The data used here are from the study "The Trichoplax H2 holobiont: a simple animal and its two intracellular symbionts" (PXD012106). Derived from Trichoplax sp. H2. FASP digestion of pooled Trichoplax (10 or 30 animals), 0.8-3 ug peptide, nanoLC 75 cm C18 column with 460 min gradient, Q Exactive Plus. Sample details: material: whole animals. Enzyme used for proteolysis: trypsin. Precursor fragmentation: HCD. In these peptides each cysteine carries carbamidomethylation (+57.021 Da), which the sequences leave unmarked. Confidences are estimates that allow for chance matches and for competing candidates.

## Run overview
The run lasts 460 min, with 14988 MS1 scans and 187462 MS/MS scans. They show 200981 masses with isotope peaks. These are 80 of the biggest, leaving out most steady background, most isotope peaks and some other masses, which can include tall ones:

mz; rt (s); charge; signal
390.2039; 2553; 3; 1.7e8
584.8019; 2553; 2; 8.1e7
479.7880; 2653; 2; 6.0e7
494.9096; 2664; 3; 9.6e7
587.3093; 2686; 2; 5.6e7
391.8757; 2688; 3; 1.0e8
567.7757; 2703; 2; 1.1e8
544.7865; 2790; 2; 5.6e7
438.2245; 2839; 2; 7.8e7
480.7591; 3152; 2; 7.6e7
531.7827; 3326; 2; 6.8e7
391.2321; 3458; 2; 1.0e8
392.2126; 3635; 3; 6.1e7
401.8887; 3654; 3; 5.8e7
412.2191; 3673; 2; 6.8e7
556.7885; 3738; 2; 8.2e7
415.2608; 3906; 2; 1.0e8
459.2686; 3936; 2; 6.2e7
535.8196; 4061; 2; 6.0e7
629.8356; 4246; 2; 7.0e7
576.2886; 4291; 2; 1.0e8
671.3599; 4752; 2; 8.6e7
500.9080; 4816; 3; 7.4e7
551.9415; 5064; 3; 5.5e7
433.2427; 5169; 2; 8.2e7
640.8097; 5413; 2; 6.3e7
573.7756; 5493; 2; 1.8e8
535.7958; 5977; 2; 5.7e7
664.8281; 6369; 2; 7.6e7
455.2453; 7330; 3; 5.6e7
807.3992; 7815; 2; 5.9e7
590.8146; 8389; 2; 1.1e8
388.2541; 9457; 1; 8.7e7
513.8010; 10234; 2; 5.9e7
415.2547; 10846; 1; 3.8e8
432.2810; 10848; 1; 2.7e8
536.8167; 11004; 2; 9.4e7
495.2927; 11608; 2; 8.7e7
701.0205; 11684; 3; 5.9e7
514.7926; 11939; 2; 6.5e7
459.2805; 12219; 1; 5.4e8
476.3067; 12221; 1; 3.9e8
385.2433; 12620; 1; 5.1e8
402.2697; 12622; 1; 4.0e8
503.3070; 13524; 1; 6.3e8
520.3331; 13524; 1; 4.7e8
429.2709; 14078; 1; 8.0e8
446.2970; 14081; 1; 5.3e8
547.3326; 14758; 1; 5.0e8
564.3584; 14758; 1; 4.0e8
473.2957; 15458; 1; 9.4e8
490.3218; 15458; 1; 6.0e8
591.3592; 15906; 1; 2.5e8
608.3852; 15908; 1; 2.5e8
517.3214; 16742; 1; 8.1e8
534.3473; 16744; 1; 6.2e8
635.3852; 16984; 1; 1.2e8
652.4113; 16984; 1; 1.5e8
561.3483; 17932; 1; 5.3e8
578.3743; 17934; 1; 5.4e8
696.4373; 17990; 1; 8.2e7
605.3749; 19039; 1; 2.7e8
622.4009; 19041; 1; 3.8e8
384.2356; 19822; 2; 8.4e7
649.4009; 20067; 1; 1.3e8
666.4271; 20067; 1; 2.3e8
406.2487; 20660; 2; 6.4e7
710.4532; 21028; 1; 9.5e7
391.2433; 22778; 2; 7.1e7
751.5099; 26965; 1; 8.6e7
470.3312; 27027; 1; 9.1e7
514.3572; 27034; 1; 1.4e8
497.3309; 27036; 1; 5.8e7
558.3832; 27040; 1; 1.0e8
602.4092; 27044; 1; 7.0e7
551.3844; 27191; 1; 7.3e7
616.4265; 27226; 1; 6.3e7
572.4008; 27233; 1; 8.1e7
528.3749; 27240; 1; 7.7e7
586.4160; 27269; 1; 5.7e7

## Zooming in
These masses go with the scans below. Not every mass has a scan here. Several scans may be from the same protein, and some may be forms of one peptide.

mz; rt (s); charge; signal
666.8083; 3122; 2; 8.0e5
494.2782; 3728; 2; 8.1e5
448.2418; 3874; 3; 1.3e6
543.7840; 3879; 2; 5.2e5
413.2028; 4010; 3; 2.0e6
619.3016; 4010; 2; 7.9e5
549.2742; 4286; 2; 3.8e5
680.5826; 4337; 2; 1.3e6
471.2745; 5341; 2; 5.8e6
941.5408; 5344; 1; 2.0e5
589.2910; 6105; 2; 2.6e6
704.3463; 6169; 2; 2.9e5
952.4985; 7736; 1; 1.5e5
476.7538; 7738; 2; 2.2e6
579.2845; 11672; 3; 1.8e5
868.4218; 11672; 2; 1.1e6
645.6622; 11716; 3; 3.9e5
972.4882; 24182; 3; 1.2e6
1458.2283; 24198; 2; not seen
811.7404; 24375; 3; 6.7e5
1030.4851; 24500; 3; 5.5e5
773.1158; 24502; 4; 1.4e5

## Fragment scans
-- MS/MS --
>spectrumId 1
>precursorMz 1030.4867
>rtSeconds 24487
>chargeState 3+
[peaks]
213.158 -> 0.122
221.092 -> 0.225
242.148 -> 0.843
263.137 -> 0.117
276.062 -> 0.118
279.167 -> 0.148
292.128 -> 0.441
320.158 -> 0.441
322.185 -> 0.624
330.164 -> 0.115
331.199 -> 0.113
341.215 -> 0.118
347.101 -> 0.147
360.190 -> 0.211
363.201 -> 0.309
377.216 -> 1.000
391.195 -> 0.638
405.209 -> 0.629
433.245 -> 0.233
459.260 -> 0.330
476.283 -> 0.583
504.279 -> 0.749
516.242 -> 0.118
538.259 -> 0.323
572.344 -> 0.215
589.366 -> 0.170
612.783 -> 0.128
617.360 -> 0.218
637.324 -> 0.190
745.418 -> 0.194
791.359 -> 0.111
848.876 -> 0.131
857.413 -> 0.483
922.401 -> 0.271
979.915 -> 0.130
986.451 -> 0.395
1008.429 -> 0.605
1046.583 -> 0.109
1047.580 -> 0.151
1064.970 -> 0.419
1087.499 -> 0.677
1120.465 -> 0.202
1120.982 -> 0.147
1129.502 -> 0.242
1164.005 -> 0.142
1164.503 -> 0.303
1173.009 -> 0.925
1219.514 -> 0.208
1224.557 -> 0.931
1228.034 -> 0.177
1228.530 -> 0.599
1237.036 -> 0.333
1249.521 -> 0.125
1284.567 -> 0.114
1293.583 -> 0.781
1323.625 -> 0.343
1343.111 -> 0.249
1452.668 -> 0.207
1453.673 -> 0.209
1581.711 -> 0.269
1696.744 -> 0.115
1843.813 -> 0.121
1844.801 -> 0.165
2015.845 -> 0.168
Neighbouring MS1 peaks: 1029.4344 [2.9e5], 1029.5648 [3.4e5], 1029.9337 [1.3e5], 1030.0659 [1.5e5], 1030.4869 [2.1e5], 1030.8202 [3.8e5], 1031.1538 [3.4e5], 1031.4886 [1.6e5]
Marked peaks: y2 +FR 322.185, y4 +SE 538.259, y5 +V 637.324, y7 +GY 857.413, y8 +E 986.451, y9 +T 1087.499, y10 +H 1224.557, y10++ 612.783, y11 +V 1323.625, y12 +E 1452.668, y13 +E 1581.711, y13++ 791.359, y14 +D 1696.744, y14++ 848.876, y15 +F 1843.813, y15++ 922.401, y16++ +D 979.915, y17 +G 2015.845, y17++ 1008.429, y18++ +L 1064.970, y19++ +E 1129.502, y20++ +S 1173.009, y21++ +Q 1237.036, y22++ +L 1293.583, y23++ +V 1343.111, b3 +LAG 242.148, b4 +Y 405.209, b5 +V 504.279, b6 +L 617.360, b7 +Q 745.418, y19-NH3++ 1120.982, y20-H2O++ 1164.005, y20-NH3++ 1164.503, y21-H2O++ 1228.034, y21-NH3++ 1228.530, y22-H2O++ 1284.567, a4 377.216, a5 476.283, a6 589.366, int. VL 213.158, int. GY 221.092, int. YV 263.137, int. AGY 292.128, int. GYV 320.158, int. SEL 330.164, int. VLQ 341.215, int. AGYV 391.195, int. GYVL 433.245, y12 isotope 1453.673, y15 isotope 1844.801
Interpretation: LAGYVLQSELGDFDEEVHTEGYVSEFR, probability 0.99
Source protein: FERM domain-containing protein (TRIADDRAFT_55017, B3RQK0, Trichoplax adhaerens)

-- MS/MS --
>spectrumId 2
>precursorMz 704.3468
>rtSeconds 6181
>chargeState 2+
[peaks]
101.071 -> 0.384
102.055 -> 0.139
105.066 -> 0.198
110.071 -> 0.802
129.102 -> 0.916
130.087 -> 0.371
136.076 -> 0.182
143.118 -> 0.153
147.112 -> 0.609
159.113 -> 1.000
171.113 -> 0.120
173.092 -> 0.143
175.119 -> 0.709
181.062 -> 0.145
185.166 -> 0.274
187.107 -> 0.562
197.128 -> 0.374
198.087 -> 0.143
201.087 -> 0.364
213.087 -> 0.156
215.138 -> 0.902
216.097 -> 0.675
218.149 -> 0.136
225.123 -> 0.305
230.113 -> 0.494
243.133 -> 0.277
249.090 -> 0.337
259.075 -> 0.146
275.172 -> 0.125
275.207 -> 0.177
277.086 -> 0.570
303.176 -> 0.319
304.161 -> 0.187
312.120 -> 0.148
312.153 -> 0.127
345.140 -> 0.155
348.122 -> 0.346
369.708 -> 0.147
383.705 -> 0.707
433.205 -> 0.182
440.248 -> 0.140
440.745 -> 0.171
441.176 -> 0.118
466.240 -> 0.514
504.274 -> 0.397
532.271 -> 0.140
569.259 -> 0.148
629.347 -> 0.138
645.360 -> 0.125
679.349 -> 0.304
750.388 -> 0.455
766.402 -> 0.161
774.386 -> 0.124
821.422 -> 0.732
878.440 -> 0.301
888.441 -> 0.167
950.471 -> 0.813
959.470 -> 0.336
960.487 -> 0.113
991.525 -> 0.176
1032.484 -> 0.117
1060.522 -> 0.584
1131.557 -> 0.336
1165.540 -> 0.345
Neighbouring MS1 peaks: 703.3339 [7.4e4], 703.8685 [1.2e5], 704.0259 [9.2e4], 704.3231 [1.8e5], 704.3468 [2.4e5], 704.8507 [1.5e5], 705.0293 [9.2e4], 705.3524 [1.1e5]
Marked peaks: y1 +R 175.119, y2 +Q 303.176, y3 +Y 466.240, y5 +NV 679.349, y6 +A 750.388, y7 +A 821.422, y8 +E 950.471, b2 +EL 243.133, y9-H2O 1060.522, b2-H2O 225.123, b3-H2O 312.153, b5-H2O 569.259, a1 102.055, a2 215.138, int. SQE 345.140, immonium Q 101.071, immonium Y 136.076
Interpretation: ELSQEAANVYQR, probability 0.99
Source protein: Suppressor of forked domain-containing protein (TRIADDRAFT_21977, B3RS66, Trichoplax adhaerens)

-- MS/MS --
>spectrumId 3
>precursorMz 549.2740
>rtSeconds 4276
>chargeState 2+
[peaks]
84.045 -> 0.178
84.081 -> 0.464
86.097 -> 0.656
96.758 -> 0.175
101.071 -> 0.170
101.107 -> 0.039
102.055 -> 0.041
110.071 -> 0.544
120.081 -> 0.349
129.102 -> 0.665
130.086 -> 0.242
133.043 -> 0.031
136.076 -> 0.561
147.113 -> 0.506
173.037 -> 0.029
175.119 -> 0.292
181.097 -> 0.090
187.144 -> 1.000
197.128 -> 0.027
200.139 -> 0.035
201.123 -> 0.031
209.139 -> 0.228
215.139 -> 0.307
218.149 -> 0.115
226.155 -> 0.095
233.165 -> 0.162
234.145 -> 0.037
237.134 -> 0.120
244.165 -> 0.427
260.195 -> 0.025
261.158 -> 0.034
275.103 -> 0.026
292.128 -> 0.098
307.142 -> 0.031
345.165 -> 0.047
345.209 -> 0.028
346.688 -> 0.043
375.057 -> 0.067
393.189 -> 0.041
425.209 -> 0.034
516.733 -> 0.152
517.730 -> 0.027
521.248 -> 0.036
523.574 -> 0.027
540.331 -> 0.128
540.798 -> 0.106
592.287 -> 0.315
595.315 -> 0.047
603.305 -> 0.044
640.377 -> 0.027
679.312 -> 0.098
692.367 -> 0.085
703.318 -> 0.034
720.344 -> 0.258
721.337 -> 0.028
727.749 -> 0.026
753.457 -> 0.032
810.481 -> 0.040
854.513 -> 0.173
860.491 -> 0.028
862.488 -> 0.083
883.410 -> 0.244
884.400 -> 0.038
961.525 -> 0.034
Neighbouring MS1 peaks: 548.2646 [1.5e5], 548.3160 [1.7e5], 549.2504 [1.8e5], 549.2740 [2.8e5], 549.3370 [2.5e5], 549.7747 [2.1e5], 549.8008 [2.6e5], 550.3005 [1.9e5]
Marked peaks: y1 +R 175.119, y3 +SM 393.189, y4 +Q 521.248, y5 +A 592.287, y6 +Q 720.344, y7 +Y 883.410, b2 +TL 215.139, y6-NH3 703.318, b2-H2O 197.128, a2 187.144, immonium Q-NH3 84.045, immonium L/I 86.097, immonium Q 101.071, immonium Y 136.076
Interpretation: TLYQAQSMR, probability 0.99
Source protein: FERM domain-containing protein (TRIADDRAFT_55017, B3RQK0, Trichoplax adhaerens)

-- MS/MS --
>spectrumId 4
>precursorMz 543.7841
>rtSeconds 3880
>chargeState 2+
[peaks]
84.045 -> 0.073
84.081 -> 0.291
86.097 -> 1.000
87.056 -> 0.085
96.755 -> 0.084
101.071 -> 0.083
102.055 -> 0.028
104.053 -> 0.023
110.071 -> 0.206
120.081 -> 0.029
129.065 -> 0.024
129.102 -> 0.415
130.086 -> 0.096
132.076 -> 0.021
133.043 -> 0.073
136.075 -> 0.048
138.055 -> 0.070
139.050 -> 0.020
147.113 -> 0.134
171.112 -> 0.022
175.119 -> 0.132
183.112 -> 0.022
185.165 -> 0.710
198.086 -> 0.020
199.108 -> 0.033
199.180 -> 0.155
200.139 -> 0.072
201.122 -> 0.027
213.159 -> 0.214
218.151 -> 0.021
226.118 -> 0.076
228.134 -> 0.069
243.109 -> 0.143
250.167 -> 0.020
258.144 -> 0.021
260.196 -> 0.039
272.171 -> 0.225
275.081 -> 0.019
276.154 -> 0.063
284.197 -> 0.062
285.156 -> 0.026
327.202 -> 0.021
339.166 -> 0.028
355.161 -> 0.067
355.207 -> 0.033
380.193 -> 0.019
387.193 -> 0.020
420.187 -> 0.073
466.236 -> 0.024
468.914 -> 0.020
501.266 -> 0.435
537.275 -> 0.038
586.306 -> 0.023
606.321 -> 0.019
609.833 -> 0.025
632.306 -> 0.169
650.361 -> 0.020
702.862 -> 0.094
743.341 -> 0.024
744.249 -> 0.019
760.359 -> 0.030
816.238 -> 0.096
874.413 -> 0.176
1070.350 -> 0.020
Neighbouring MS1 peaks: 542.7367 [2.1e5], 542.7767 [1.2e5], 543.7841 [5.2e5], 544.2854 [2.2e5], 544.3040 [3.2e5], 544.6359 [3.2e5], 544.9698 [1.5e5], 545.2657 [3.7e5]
Marked peaks: y1 +K 147.113, y2 +E 276.154, y4 +PQ 501.266, y5 +M 632.306, y6 +Q 760.359, y7 +N 874.413, b2 +VL 213.159, b3 +N 327.202, b5 +QM 586.306, y1-H2O 129.102, y1-NH3 130.086, y2-H2O 258.144, y6-NH3 743.341, a2 185.165, int. LN-CO 200.139, int. PQ 226.118, int. LN 228.134, int. NQ 243.109, int. PQE 355.161, immonium E-H2O 84.045, immonium K-NH3 84.081, immonium L/I 86.097, immonium N 87.056, immonium Q 101.071, immonium E 102.055, immonium M 104.053
Interpretation: VLNQMPQEK, probability 0.99
Source protein: Suppressor of forked domain-containing protein (TRIADDRAFT_21977, B3RS66, Trichoplax adhaerens)

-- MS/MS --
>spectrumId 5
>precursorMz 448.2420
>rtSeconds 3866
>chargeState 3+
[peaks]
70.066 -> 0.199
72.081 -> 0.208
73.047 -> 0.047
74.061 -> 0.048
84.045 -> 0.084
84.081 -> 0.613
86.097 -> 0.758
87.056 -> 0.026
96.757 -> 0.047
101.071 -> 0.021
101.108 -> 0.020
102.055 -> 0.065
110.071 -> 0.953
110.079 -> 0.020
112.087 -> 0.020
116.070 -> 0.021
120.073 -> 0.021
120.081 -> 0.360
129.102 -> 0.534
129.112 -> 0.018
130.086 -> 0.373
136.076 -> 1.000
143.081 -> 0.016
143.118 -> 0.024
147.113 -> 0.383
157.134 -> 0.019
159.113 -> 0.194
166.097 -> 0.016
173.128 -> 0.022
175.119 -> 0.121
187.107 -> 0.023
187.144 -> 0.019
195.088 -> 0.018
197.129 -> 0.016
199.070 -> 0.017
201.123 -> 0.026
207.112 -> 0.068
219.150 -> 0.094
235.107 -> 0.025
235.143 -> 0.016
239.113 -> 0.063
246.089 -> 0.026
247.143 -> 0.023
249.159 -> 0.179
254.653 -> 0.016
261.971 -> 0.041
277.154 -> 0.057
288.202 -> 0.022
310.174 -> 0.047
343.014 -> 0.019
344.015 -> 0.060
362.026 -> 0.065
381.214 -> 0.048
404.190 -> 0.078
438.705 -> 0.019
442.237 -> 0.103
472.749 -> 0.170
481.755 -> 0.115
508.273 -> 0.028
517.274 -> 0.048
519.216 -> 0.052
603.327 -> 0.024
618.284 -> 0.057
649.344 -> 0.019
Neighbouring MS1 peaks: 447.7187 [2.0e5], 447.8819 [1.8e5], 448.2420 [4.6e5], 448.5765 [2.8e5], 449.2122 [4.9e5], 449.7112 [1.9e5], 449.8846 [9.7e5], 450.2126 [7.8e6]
Marked peaks: y1 +K 147.113, y1++ 74.061, y2 +Y 310.174, y3 +A 381.214, y10++ 603.327, b2 +HT 239.113, b4++ +IR 254.653, b8++ 481.755, b9++ +A 517.274, y1-H2O 129.102, y1-NH3 130.086, b8-H2O++ 472.749, b9-H2O++ 508.273, precursor-H2O+++ 442.237, int. AY-CO 207.112, int. AY 235.107, immonium P 70.066, immonium E-H2O 84.045, immonium K-NH3 84.081, immonium L/I 86.097, immonium K 101.108, immonium E 102.055, immonium H 110.071, immonium R-NH3 112.087, immonium R 129.112, immonium Y 136.076
Interpretation: HTIRPLEDAYK, probability 0.95
Source protein: Uncharacterized protein (TRIADDRAFT_18691, B3RLI5, Trichoplax adhaerens)

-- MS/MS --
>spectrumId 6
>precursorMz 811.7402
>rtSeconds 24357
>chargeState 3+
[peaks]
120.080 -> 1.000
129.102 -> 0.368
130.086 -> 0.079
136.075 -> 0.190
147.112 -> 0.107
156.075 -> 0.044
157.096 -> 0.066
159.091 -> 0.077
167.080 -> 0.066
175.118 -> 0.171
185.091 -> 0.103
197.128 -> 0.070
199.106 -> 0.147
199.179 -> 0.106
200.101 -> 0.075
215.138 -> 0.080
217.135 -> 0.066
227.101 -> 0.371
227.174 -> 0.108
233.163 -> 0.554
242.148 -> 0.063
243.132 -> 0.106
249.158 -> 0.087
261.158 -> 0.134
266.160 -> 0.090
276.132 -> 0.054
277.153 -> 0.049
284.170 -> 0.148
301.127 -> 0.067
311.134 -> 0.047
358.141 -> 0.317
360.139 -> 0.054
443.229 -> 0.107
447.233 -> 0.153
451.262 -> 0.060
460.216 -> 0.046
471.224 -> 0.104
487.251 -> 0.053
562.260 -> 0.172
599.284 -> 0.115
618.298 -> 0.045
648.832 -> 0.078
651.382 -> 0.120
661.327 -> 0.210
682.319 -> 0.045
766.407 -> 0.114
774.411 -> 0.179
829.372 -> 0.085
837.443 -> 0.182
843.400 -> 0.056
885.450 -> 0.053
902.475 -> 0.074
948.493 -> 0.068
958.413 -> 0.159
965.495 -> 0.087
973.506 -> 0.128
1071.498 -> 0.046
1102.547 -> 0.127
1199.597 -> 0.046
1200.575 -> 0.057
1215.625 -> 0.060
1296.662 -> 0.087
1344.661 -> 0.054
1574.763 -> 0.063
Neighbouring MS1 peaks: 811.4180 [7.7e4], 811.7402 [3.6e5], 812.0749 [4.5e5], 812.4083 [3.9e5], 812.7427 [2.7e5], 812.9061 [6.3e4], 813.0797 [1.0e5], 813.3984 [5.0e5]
Marked peaks: y1 +K 147.112, y2 +H 284.170, y3 +Y 447.233, y4 +D 562.260, y5 +V 661.327, y6 +I 774.411, y7 +Q 902.475, y8 +A 973.506, y9 +E 1102.547, y10 +I 1215.625, y11 +E 1344.661, y13 +TE 1574.763, b2 +FL 261.158, b4 +PE 487.251, b5 +M 618.298, y1-H2O 129.102, y1-NH3 130.086, y2-H2O 266.160, y7-NH3 885.450, y7-NH3++ 443.229, y14-NH3++ 843.400, a2 233.163, int. PE-CO 199.106, int. AQ 200.101, int. EI-CO 215.138, int. PE 227.101, int. IQ 242.148, int. EI 243.132, int. YH 301.127, int. PEM 358.141, int. TEE 360.139, int. LPEM 471.224, int. PEMIQ 599.284, immonium F 120.080, immonium Y 136.075
Interpretation: FLPEMIQTEEIEAQIVDYHK, probability 0.99
Source protein: FERM domain-containing protein (TRIADDRAFT_55017, B3RQK0, Trichoplax adhaerens)

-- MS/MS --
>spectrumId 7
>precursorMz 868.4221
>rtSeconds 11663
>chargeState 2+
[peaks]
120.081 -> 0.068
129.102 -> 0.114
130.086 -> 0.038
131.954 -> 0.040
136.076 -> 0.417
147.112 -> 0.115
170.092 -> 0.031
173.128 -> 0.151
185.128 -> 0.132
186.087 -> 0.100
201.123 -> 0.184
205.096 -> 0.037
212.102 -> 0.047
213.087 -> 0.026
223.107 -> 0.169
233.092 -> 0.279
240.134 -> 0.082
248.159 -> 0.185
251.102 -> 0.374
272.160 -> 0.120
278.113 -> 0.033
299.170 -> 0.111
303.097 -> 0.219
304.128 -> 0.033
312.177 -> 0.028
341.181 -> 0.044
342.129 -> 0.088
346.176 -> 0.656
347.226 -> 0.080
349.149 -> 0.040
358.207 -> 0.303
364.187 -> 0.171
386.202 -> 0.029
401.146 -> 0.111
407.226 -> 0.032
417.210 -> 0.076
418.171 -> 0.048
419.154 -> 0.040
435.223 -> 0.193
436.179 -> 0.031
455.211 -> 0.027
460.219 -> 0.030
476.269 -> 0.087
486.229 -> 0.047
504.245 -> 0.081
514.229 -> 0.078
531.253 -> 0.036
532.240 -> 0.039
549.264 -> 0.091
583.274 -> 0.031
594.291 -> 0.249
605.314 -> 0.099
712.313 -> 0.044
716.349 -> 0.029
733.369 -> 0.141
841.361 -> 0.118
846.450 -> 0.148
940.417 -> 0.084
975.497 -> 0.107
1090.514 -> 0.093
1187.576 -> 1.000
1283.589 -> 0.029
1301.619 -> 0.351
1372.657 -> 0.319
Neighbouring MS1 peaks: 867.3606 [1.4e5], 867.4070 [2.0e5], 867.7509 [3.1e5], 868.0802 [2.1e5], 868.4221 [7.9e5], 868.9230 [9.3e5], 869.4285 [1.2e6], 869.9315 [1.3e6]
Marked peaks: y1 +K 147.112, y2 +T 248.159, y3 +V 347.226, y4 +E 476.269, y5 +E 605.314, y6 +Q 733.369, y7 +L 846.450, y8 +E 975.497, y9 +D 1090.514, y10 +P 1187.576, y10++ 594.291, y11 +N 1301.619, y12 +A 1372.657, b2 +YS 251.102, b3 +I 364.187, b4 +A 435.223, b5 +N 549.264, y1-H2O 129.102, y1-NH3 130.086, y6-NH3 716.349, b2-H2O 233.092, b3-H2O 346.176, b4-H2O 417.210, b5-H2O 531.253, b5-NH3 532.240, a2 223.107, a4 407.226, int. SI-CO 173.128, int. IA 185.128, int. AN 186.087, int. SI 201.123, int. NP 212.102, int. PD 213.087, int. SIA 272.160, int. IAN 299.170, int. PDE 342.129, int. SIAN 386.202, int. PDEL 455.211, int. PDELQ 583.274, int. PDELQE 712.313, immonium Y 136.076
Interpretation: YSIANPDELQEEVTK, probability 0.99
Source protein: FERM domain-containing protein (TRIADDRAFT_55017, B3RQK0, Trichoplax adhaerens)

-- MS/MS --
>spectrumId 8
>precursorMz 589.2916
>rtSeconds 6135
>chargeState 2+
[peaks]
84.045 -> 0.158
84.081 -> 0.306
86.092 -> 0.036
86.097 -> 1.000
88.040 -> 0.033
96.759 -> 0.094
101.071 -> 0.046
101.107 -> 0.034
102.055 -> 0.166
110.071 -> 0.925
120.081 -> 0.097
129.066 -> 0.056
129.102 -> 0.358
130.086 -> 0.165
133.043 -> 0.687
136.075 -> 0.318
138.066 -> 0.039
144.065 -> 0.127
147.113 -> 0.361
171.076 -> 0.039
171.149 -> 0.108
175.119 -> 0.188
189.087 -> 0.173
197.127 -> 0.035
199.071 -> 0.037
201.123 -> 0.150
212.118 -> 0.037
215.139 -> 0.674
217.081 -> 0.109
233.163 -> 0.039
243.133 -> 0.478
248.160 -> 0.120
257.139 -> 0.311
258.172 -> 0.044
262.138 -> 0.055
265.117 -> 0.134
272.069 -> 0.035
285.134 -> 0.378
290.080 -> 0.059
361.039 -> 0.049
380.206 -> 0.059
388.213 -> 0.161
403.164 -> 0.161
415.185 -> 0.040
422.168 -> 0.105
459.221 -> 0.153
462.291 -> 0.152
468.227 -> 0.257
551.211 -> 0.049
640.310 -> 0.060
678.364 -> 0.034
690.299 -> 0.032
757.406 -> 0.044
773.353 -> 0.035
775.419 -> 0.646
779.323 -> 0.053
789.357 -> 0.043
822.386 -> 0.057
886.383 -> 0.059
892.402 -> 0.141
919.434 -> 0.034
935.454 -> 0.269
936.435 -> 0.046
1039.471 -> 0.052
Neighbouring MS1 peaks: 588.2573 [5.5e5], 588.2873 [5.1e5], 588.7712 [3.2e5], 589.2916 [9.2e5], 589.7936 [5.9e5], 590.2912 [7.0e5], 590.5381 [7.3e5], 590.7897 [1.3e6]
Marked peaks: y1 +K 147.113, y2 +T 248.160, y4 +TL 462.291, y6 +TD 678.364, y7 +P 775.419, y7++ 388.213, y8 +C 935.454, y8++ 468.227, b2 +LE 243.133, b3 +C 403.164, y1-H2O 129.102, y1-NH3 130.086, y7-H2O 757.406, y8-H2O++ 459.221, a2 215.139, int. TD-CO 189.087, int. TD-H2O 199.071, int. TD 217.081, int. EC-H2O 272.069, int. EC 290.080, immonium E-H2O 84.045, immonium K-NH3 84.081, immonium L/I 86.097, immonium D 88.040, immonium K 101.107, immonium E 102.055, immonium C(cam) 133.043
Interpretation: LECPTDTLTK, probability 0.99
Source protein: FERM domain-containing protein (TRIADDRAFT_55017, B3RQK0, Trichoplax adhaerens)
Further peaks fit a co-eluting peptide: HFILDECDK/2 at m/z 588.77, with y2 262.138, b2 285.134, y3 422.168, y4 551.211, y6 779.323, y7 892.402, y8 1039.471

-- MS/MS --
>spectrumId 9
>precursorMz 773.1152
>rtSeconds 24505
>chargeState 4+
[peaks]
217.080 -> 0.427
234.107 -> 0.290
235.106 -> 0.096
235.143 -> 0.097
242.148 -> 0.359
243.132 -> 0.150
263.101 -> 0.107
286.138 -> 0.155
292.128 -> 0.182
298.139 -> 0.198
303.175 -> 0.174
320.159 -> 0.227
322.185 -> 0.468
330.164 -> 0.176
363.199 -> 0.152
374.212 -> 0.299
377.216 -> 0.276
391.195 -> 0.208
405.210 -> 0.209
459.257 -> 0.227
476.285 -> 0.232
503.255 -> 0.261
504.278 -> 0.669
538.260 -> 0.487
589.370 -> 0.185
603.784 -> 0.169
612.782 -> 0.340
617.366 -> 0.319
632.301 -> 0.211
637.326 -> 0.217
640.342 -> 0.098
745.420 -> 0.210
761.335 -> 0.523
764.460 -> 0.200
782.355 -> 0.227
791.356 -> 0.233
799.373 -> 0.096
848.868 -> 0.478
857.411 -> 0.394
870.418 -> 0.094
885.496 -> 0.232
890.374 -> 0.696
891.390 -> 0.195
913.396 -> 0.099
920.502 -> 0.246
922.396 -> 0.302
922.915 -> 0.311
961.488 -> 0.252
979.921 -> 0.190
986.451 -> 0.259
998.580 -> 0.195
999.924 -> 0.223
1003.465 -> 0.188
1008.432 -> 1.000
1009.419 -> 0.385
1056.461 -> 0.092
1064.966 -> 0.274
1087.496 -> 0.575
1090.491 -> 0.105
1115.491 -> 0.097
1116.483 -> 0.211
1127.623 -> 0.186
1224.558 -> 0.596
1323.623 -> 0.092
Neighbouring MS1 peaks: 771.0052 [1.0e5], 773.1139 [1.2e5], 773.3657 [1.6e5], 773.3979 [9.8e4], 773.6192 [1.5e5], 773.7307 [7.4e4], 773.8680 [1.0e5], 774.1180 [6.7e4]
The same neutral mass as scan 1, at another charge and at about the same time. Recurring here: that scan's y10++, y11, y13++, y14++, y15++, y16++, y17++ and y18++.
Marked peaks: y2 +FR 322.185, y4 +SE 538.260, y5 +V 637.326, y7 +GY 857.411, y8 +E 986.451, y9 +T 1087.496, y10 +H 1224.558, y10++ 612.782, y11 +V 1323.623, y13++ +EE 791.356, y14++ +D 848.868, y15++ +F 922.396, y16++ +D 979.921, y17++ +G 1008.432, y18++ +L 1064.966, b3 +LAG 242.148, b4 +Y 405.210, b5 +V 504.278, b6 +L 617.366, b7 +Q 745.420, b9 +SE 961.488, y10-H2O++ 603.784, y15-H2O++ 913.396, y17-NH3++ 999.924, y18-NH3++ 1056.461, a4 377.216, a5 476.285, a6 589.370, int. SE 217.080, int. DF-CO 235.106, int. EL 243.132, int. DF 263.101, int. LGD 286.138, int. AGY 292.128, int. GYV 320.159, int. SEL 330.164, int. AGYV 391.195
Interpretation: LAGYVLQSELGDFDEEVHTEGYVSEFR, probability 0.99
Source protein: FERM domain-containing protein (TRIADDRAFT_55017, B3RQK0, Trichoplax adhaerens)

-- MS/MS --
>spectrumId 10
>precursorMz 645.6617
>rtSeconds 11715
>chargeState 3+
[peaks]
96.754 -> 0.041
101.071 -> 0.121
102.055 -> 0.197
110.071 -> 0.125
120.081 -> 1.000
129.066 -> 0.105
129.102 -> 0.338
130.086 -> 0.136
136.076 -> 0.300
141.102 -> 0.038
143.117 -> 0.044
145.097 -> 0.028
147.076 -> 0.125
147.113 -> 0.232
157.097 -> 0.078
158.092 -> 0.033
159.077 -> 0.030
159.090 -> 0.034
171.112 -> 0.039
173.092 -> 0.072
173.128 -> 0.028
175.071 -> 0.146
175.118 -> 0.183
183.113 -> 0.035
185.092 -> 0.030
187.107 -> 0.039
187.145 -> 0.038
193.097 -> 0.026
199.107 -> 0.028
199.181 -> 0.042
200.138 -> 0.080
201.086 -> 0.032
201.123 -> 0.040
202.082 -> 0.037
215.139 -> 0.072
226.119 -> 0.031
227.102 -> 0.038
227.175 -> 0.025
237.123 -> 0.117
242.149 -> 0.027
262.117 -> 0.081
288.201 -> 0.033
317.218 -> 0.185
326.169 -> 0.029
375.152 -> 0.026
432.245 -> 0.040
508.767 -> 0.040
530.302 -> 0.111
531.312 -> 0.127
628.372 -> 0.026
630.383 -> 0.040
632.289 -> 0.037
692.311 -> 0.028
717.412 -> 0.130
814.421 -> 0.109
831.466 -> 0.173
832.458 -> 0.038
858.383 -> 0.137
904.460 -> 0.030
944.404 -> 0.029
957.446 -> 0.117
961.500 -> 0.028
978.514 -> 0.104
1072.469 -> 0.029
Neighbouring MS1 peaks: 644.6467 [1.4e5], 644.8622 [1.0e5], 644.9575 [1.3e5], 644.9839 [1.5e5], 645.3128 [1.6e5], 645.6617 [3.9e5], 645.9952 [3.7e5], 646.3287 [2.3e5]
Marked peaks: y1 +K 147.113, y3 +GL 317.218, y4 +D 432.245, y5 +V 531.312, y6 +V 630.383, y7 +S 717.412, y8 +N 831.466, y9 +F 978.514, b2 +SS 175.071, b4 +EA 375.152, b6 +KE 632.289, b8 +PE 858.383, b9 +V 957.446, y1-H2O 129.102, y1-NH3 130.086, y8-NH3 814.421, y9-NH3 961.500, y10-H2O++ 530.302, a2 147.076, int. GL-CO 143.117, int. GL 171.112, int. EA-CO 173.092, int. SV 187.107, int. EP-CO 199.107, int. AK 200.138, int. EA 201.086, int. NS 202.082, int. EP 227.102, int. FN 262.117, int. PEV 326.169, immonium E 102.055, immonium F 120.081
Interpretation: SSEAKEPEVFNSVVDGLK, probability 0.99
Source protein: Uncharacterized protein (TRIADDRAFT_18691, B3RLI5, Trichoplax adhaerens)

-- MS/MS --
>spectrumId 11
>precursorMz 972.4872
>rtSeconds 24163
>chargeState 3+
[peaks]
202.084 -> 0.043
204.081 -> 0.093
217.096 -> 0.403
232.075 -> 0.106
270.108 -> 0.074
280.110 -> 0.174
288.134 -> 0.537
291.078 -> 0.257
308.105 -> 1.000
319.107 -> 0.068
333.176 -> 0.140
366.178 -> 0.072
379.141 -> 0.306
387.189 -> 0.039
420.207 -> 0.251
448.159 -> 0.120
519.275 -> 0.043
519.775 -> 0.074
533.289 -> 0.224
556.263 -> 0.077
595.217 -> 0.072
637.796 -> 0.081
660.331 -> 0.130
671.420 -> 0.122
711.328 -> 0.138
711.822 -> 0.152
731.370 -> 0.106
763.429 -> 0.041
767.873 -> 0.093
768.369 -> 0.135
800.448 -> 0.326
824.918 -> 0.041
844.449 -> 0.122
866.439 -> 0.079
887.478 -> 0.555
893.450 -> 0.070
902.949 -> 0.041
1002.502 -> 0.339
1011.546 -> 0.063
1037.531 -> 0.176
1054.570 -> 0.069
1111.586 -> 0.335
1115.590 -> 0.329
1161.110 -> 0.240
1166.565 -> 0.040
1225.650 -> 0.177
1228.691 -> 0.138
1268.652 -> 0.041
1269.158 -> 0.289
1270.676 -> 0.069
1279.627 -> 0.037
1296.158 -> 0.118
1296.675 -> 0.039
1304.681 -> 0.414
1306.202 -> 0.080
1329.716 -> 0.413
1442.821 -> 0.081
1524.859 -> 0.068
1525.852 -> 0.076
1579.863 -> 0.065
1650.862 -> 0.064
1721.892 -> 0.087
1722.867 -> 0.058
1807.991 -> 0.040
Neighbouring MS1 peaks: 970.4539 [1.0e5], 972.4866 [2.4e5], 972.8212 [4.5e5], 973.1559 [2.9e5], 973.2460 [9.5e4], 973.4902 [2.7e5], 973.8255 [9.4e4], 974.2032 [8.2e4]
Marked peaks: y3 +GEK 333.176, y4 +S 420.207, y5 +L 533.289, y8 +PGI 800.448, y9 +S 887.478, y10 +D 1002.502, y11 +I 1115.590, y12 +I 1228.691, y13 +T 1329.716, y14 +I 1442.821, y15 +H 1579.863, y17 +LD 1807.991, y20++ +SNV 1054.570, y21++ +N 1111.586, y22++ +V 1161.110, y23++ +E 1225.650, y24++ +S 1269.158, y25++ +A 1304.681, b2 +FC 308.105, b3 +A 379.141, b5 +SE 595.217, y25-NH3++ 1296.158, b4-H2O 448.159, a2 280.110, int. CA-CO 204.081, int. CA 232.075, int. CAS 319.107, int. LDH 366.178, int. ASEV 387.189
Interpretation: FCASEVNSNVLDHITIIDSPGILSGEK, probability 0.99
Source protein: Uncharacterized protein (TRIADDRAFT_18691, B3RLI5, Trichoplax adhaerens)

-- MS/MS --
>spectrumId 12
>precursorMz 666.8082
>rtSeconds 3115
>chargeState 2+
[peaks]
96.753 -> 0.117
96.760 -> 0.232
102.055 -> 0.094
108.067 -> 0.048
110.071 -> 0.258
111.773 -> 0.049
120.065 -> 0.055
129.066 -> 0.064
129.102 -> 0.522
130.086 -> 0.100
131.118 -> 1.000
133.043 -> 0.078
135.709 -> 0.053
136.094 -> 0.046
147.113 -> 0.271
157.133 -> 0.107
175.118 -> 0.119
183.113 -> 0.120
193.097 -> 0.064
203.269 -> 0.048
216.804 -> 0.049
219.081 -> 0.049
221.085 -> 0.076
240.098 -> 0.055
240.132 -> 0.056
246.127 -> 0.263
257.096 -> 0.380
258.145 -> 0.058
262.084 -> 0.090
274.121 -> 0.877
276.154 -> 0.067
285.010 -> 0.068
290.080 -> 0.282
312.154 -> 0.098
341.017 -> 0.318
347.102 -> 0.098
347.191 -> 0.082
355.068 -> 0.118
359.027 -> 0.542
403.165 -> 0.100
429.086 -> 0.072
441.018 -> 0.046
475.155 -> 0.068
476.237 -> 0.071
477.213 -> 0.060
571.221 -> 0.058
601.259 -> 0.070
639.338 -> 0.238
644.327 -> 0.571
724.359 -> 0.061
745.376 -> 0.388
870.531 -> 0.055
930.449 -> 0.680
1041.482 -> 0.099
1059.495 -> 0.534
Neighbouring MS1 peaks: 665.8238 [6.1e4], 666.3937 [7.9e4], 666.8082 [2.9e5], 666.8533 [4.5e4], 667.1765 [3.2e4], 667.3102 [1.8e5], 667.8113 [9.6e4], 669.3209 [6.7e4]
Marked peaks: y1 +K 147.113, y2 +E 276.154, y3 +A 347.191, y4 +E 476.237, y6 +PA 644.327, y7 +T 745.376, y9 +GQ 930.449, y10 +E 1059.495, b2 +LC 274.121, b3 +E 403.165, y1-H2O 129.102, y1-NH3 130.086, y2-H2O 258.145, y10-H2O 1041.482, y11-H2O++ 601.259, b5-NH3 571.221, a2 246.127, int. CE-CO 262.084, int. CE 290.080, int. CEG 347.102, immonium E 102.055, immonium C(cam) 133.043
Interpretation: LCEGQTPAEAEK, probability 0.99
Source protein: FERM domain-containing protein (TRIADDRAFT_55017, B3RQK0, Trichoplax adhaerens)

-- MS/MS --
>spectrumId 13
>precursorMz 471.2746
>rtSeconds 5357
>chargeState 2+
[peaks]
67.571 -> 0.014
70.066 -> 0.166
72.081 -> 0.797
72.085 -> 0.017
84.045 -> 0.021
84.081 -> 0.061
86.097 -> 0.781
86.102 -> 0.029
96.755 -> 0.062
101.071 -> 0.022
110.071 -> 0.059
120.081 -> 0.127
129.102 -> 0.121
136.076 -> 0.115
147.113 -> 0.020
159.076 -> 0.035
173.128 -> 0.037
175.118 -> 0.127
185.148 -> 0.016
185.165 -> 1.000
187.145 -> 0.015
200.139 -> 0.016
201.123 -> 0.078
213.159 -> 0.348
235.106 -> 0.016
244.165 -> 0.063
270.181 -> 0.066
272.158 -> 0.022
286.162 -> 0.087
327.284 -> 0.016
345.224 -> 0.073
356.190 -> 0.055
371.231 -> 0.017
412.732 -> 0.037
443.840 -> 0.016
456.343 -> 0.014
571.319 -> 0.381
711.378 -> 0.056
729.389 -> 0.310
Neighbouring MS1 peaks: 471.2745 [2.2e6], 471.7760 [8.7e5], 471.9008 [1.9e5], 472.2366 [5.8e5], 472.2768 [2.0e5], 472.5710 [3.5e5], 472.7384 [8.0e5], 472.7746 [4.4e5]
Marked peaks: y1 +R 175.118, y3 +VA 345.224, y5 +PE 571.319, y5++ 286.162, y7 +GT 729.389, b2 +VL 213.159, b3 +G 270.181, b4 +T 371.231, y7-H2O 711.378, y7-H2O++ 356.190, y8-H2O++ 412.732, a2 185.165, int. GT 159.076, int. LGT 272.158, immonium P 70.066, immonium V 72.081, immonium E-H2O 84.045, immonium L/I 86.097
Interpretation: VLGTPEVAR, probability 0.95
Source protein: Uncharacterized protein (TRIADDRAFT_18691, B3RLI5, Trichoplax adhaerens)

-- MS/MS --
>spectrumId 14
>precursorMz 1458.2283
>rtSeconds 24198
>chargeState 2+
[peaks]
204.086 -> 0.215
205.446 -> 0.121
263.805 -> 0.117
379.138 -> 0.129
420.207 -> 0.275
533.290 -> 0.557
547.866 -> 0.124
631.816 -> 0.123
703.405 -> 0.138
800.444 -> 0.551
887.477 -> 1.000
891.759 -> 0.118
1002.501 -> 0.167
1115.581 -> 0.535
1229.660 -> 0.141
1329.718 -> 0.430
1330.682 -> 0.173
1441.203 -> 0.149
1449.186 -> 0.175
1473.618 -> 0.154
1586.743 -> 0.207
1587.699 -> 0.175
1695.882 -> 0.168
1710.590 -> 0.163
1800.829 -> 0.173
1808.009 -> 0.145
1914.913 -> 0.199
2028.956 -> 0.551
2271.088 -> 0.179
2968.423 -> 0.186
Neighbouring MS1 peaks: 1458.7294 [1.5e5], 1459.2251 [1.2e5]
The same neutral mass as scan 11, at another charge. The peaks in common include scan 11's y4, y5, y8, y9, y10, y11, y13 and y17.
Marked peaks: y4 420.207, y5 +L 533.290, y7 +GI 703.405, y8 +P 800.444, y9 +S 887.477, y10 +D 1002.501, y11 +I 1115.581, y13 +TI 1329.718, y17 1808.009, b3 +FCA 379.138, b13 1473.618, b14 +I 1586.743, b16 +TI 1800.829, b18 +ID 2028.956, precursor-H2O++ 1449.186
Interpretation: FCASEVNSNVLDHITIIDSPGILSGEK, probability 0.90
Source protein: Uncharacterized protein (TRIADDRAFT_18691, B3RLI5, Trichoplax adhaerens)

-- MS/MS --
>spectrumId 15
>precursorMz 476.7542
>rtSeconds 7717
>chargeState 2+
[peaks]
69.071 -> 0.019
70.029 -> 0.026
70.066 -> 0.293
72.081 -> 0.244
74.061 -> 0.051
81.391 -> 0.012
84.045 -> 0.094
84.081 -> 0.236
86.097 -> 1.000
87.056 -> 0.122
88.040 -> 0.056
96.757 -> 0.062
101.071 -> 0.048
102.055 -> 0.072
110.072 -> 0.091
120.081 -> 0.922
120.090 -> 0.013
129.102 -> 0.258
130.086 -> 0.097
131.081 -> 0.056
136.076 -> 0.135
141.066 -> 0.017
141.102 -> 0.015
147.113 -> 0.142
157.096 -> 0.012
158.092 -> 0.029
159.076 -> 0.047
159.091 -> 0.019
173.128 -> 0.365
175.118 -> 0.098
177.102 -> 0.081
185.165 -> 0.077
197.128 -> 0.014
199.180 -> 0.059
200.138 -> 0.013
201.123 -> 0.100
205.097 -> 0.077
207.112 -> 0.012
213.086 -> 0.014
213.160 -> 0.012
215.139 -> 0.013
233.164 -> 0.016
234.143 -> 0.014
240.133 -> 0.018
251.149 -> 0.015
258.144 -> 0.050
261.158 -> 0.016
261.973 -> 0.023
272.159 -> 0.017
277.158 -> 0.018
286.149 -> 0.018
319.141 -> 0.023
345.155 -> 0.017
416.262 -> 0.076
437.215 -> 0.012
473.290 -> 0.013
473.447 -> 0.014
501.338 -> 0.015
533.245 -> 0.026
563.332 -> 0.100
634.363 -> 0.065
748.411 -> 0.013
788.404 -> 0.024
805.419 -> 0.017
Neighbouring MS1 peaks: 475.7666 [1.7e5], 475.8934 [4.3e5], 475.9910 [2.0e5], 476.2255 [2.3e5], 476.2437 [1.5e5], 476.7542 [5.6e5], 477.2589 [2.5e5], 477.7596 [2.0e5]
Marked peaks: y1 +R 175.118, y3 +LQ 416.262, y4 +F 563.332, y5 +A 634.363, y6 +N 748.411, y7 +G 805.419, b2 +FG 205.097, b3 +N 319.141, y1-NH3 158.092, y2-NH3 286.149, y7-NH3 788.404, a2 177.102, int. FL-CO 233.164, int. FL 261.158, immonium Q-NH3 84.045, immonium L/I 86.097, immonium N 87.056, immonium Q 101.071, immonium F 120.081
Interpretation: FGNAFLQR, probability 0.99
Source protein: Uncharacterized protein (TRIADDRAFT_18691, B3RLI5, Trichoplax adhaerens)

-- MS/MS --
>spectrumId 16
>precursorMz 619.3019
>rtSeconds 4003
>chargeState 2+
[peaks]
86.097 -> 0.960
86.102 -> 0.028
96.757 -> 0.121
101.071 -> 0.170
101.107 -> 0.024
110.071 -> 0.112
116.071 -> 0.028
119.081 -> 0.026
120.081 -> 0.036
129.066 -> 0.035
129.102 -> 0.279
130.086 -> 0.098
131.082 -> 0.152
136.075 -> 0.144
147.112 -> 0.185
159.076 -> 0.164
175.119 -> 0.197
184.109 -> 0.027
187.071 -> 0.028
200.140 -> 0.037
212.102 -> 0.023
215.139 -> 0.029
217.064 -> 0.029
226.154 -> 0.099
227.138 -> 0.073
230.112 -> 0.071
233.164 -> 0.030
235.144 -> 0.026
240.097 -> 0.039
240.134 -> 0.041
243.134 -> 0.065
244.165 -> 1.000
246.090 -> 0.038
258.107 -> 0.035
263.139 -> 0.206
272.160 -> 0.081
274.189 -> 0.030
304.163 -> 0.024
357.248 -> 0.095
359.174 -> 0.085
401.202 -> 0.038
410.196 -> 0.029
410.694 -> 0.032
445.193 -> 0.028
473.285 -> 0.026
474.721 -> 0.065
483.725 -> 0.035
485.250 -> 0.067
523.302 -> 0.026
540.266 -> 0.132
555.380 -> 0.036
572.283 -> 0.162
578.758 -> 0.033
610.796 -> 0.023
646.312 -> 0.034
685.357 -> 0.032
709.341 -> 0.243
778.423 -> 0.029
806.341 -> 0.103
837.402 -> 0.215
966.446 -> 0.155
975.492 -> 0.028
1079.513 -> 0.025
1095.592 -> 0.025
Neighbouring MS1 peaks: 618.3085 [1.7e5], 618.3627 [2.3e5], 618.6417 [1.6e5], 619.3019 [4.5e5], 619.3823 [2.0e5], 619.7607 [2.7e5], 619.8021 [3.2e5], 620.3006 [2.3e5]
Marked peaks: y1 +R 175.119, y3 +FY 485.250, y4 +S 572.283, y5 +H 709.341, y6 +Q 837.402, y7 +E 966.446, y7++ 483.725, y8++ +I 540.266, b2 +SA 159.076, b3 +I 272.160, b4 +E 401.202, y6-H2O++ 410.196, y6-NH3++ 410.694, y7-H2O++ 474.721, a2 131.082, a3 244.165, int. IE-CO 215.139, int. EQ-CO 230.112, int. EQ-H2O 240.097, int. IE 243.134, int. EQ 258.107, immonium L/I 86.097, immonium Q 101.071, immonium H 110.071, immonium F 120.081, immonium Y 136.075
Interpretation: SAIEQHSFYR, probability 0.99
Source protein: FERM domain-containing protein (TRIADDRAFT_55017, B3RQK0, Trichoplax adhaerens)

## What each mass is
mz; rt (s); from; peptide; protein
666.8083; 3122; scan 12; LCEGQTPAEAEK; FERM domain-containing protein (B3RQK0)
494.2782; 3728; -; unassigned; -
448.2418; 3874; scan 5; HTIRPLEDAYK; Uncharacterized protein (B3RLI5)
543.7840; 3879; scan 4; VLNQMPQEK; Suppressor of forked domain-containing protein (B3RS66)
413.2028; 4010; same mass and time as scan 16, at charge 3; SAIEQHSFYR; FERM domain-containing protein (B3RQK0)
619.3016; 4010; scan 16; SAIEQHSFYR; FERM domain-containing protein (B3RQK0)
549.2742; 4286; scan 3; TLYQAQSMR; FERM domain-containing protein (B3RQK0)
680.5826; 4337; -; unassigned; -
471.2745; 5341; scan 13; VLGTPEVAR; Uncharacterized protein (B3RLI5)
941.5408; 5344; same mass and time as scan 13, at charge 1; VLGTPEVAR; Uncharacterized protein (B3RLI5)
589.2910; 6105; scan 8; LECPTDTLTK; FERM domain-containing protein (B3RQK0)
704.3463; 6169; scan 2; ELSQEAANVYQR; Suppressor of forked domain-containing protein (B3RS66)
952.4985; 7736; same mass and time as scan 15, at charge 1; FGNAFLQR; Uncharacterized protein (B3RLI5)
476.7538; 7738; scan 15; FGNAFLQR; Uncharacterized protein (B3RLI5)
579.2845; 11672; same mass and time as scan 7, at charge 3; YSIANPDELQEEVTK; FERM domain-containing protein (B3RQK0)
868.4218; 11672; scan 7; YSIANPDELQEEVTK; FERM domain-containing protein (B3RQK0)
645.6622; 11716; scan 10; SSEAKEPEVFNSVVDGLK; Uncharacterized protein (B3RLI5)
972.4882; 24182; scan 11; FCASEVNSNVLDHITIIDSPGILSGEK; Uncharacterized protein (B3RLI5)
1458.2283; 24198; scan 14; FCASEVNSNVLDHITIIDSPGILSGEK; Uncharacterized protein (B3RLI5)
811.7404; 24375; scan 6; FLPEMIQTEEIEAQIVDYHK; FERM domain-containing protein (B3RQK0)
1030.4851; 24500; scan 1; LAGYVLQSELGDFDEEVHTEGYVSEFR; FERM domain-containing protein (B3RQK0)
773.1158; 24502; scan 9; LAGYVLQSELGDFDEEVHTEGYVSEFR; FERM domain-containing protein (B3RQK0)

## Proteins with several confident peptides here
- Scans 1, 3, 6, 7, 8, 9, 12 and 16: 7 peptides of FERM domain-containing protein (TRIADDRAFT_55017, B3RQK0, Trichoplax adhaerens). These scans cover residues 85-99, 115-183, 274-283 and 310-318 of its 527 residues.
- Scans 2 and 4: 2 peptides of Suppressor of forked domain-containing protein (TRIADDRAFT_21977, B3RS66, Trichoplax adhaerens). These scans cover residues 302-313 and 453-461 of its 686 residues.
- Scans 5, 10, 11, 13, 14 and 15: 5 peptides of Uncharacterized protein (TRIADDRAFT_18691, B3RLI5, Trichoplax adhaerens). These scans cover residues 7-24, 29-39, 126-160 and 241-249 of its 538 residues.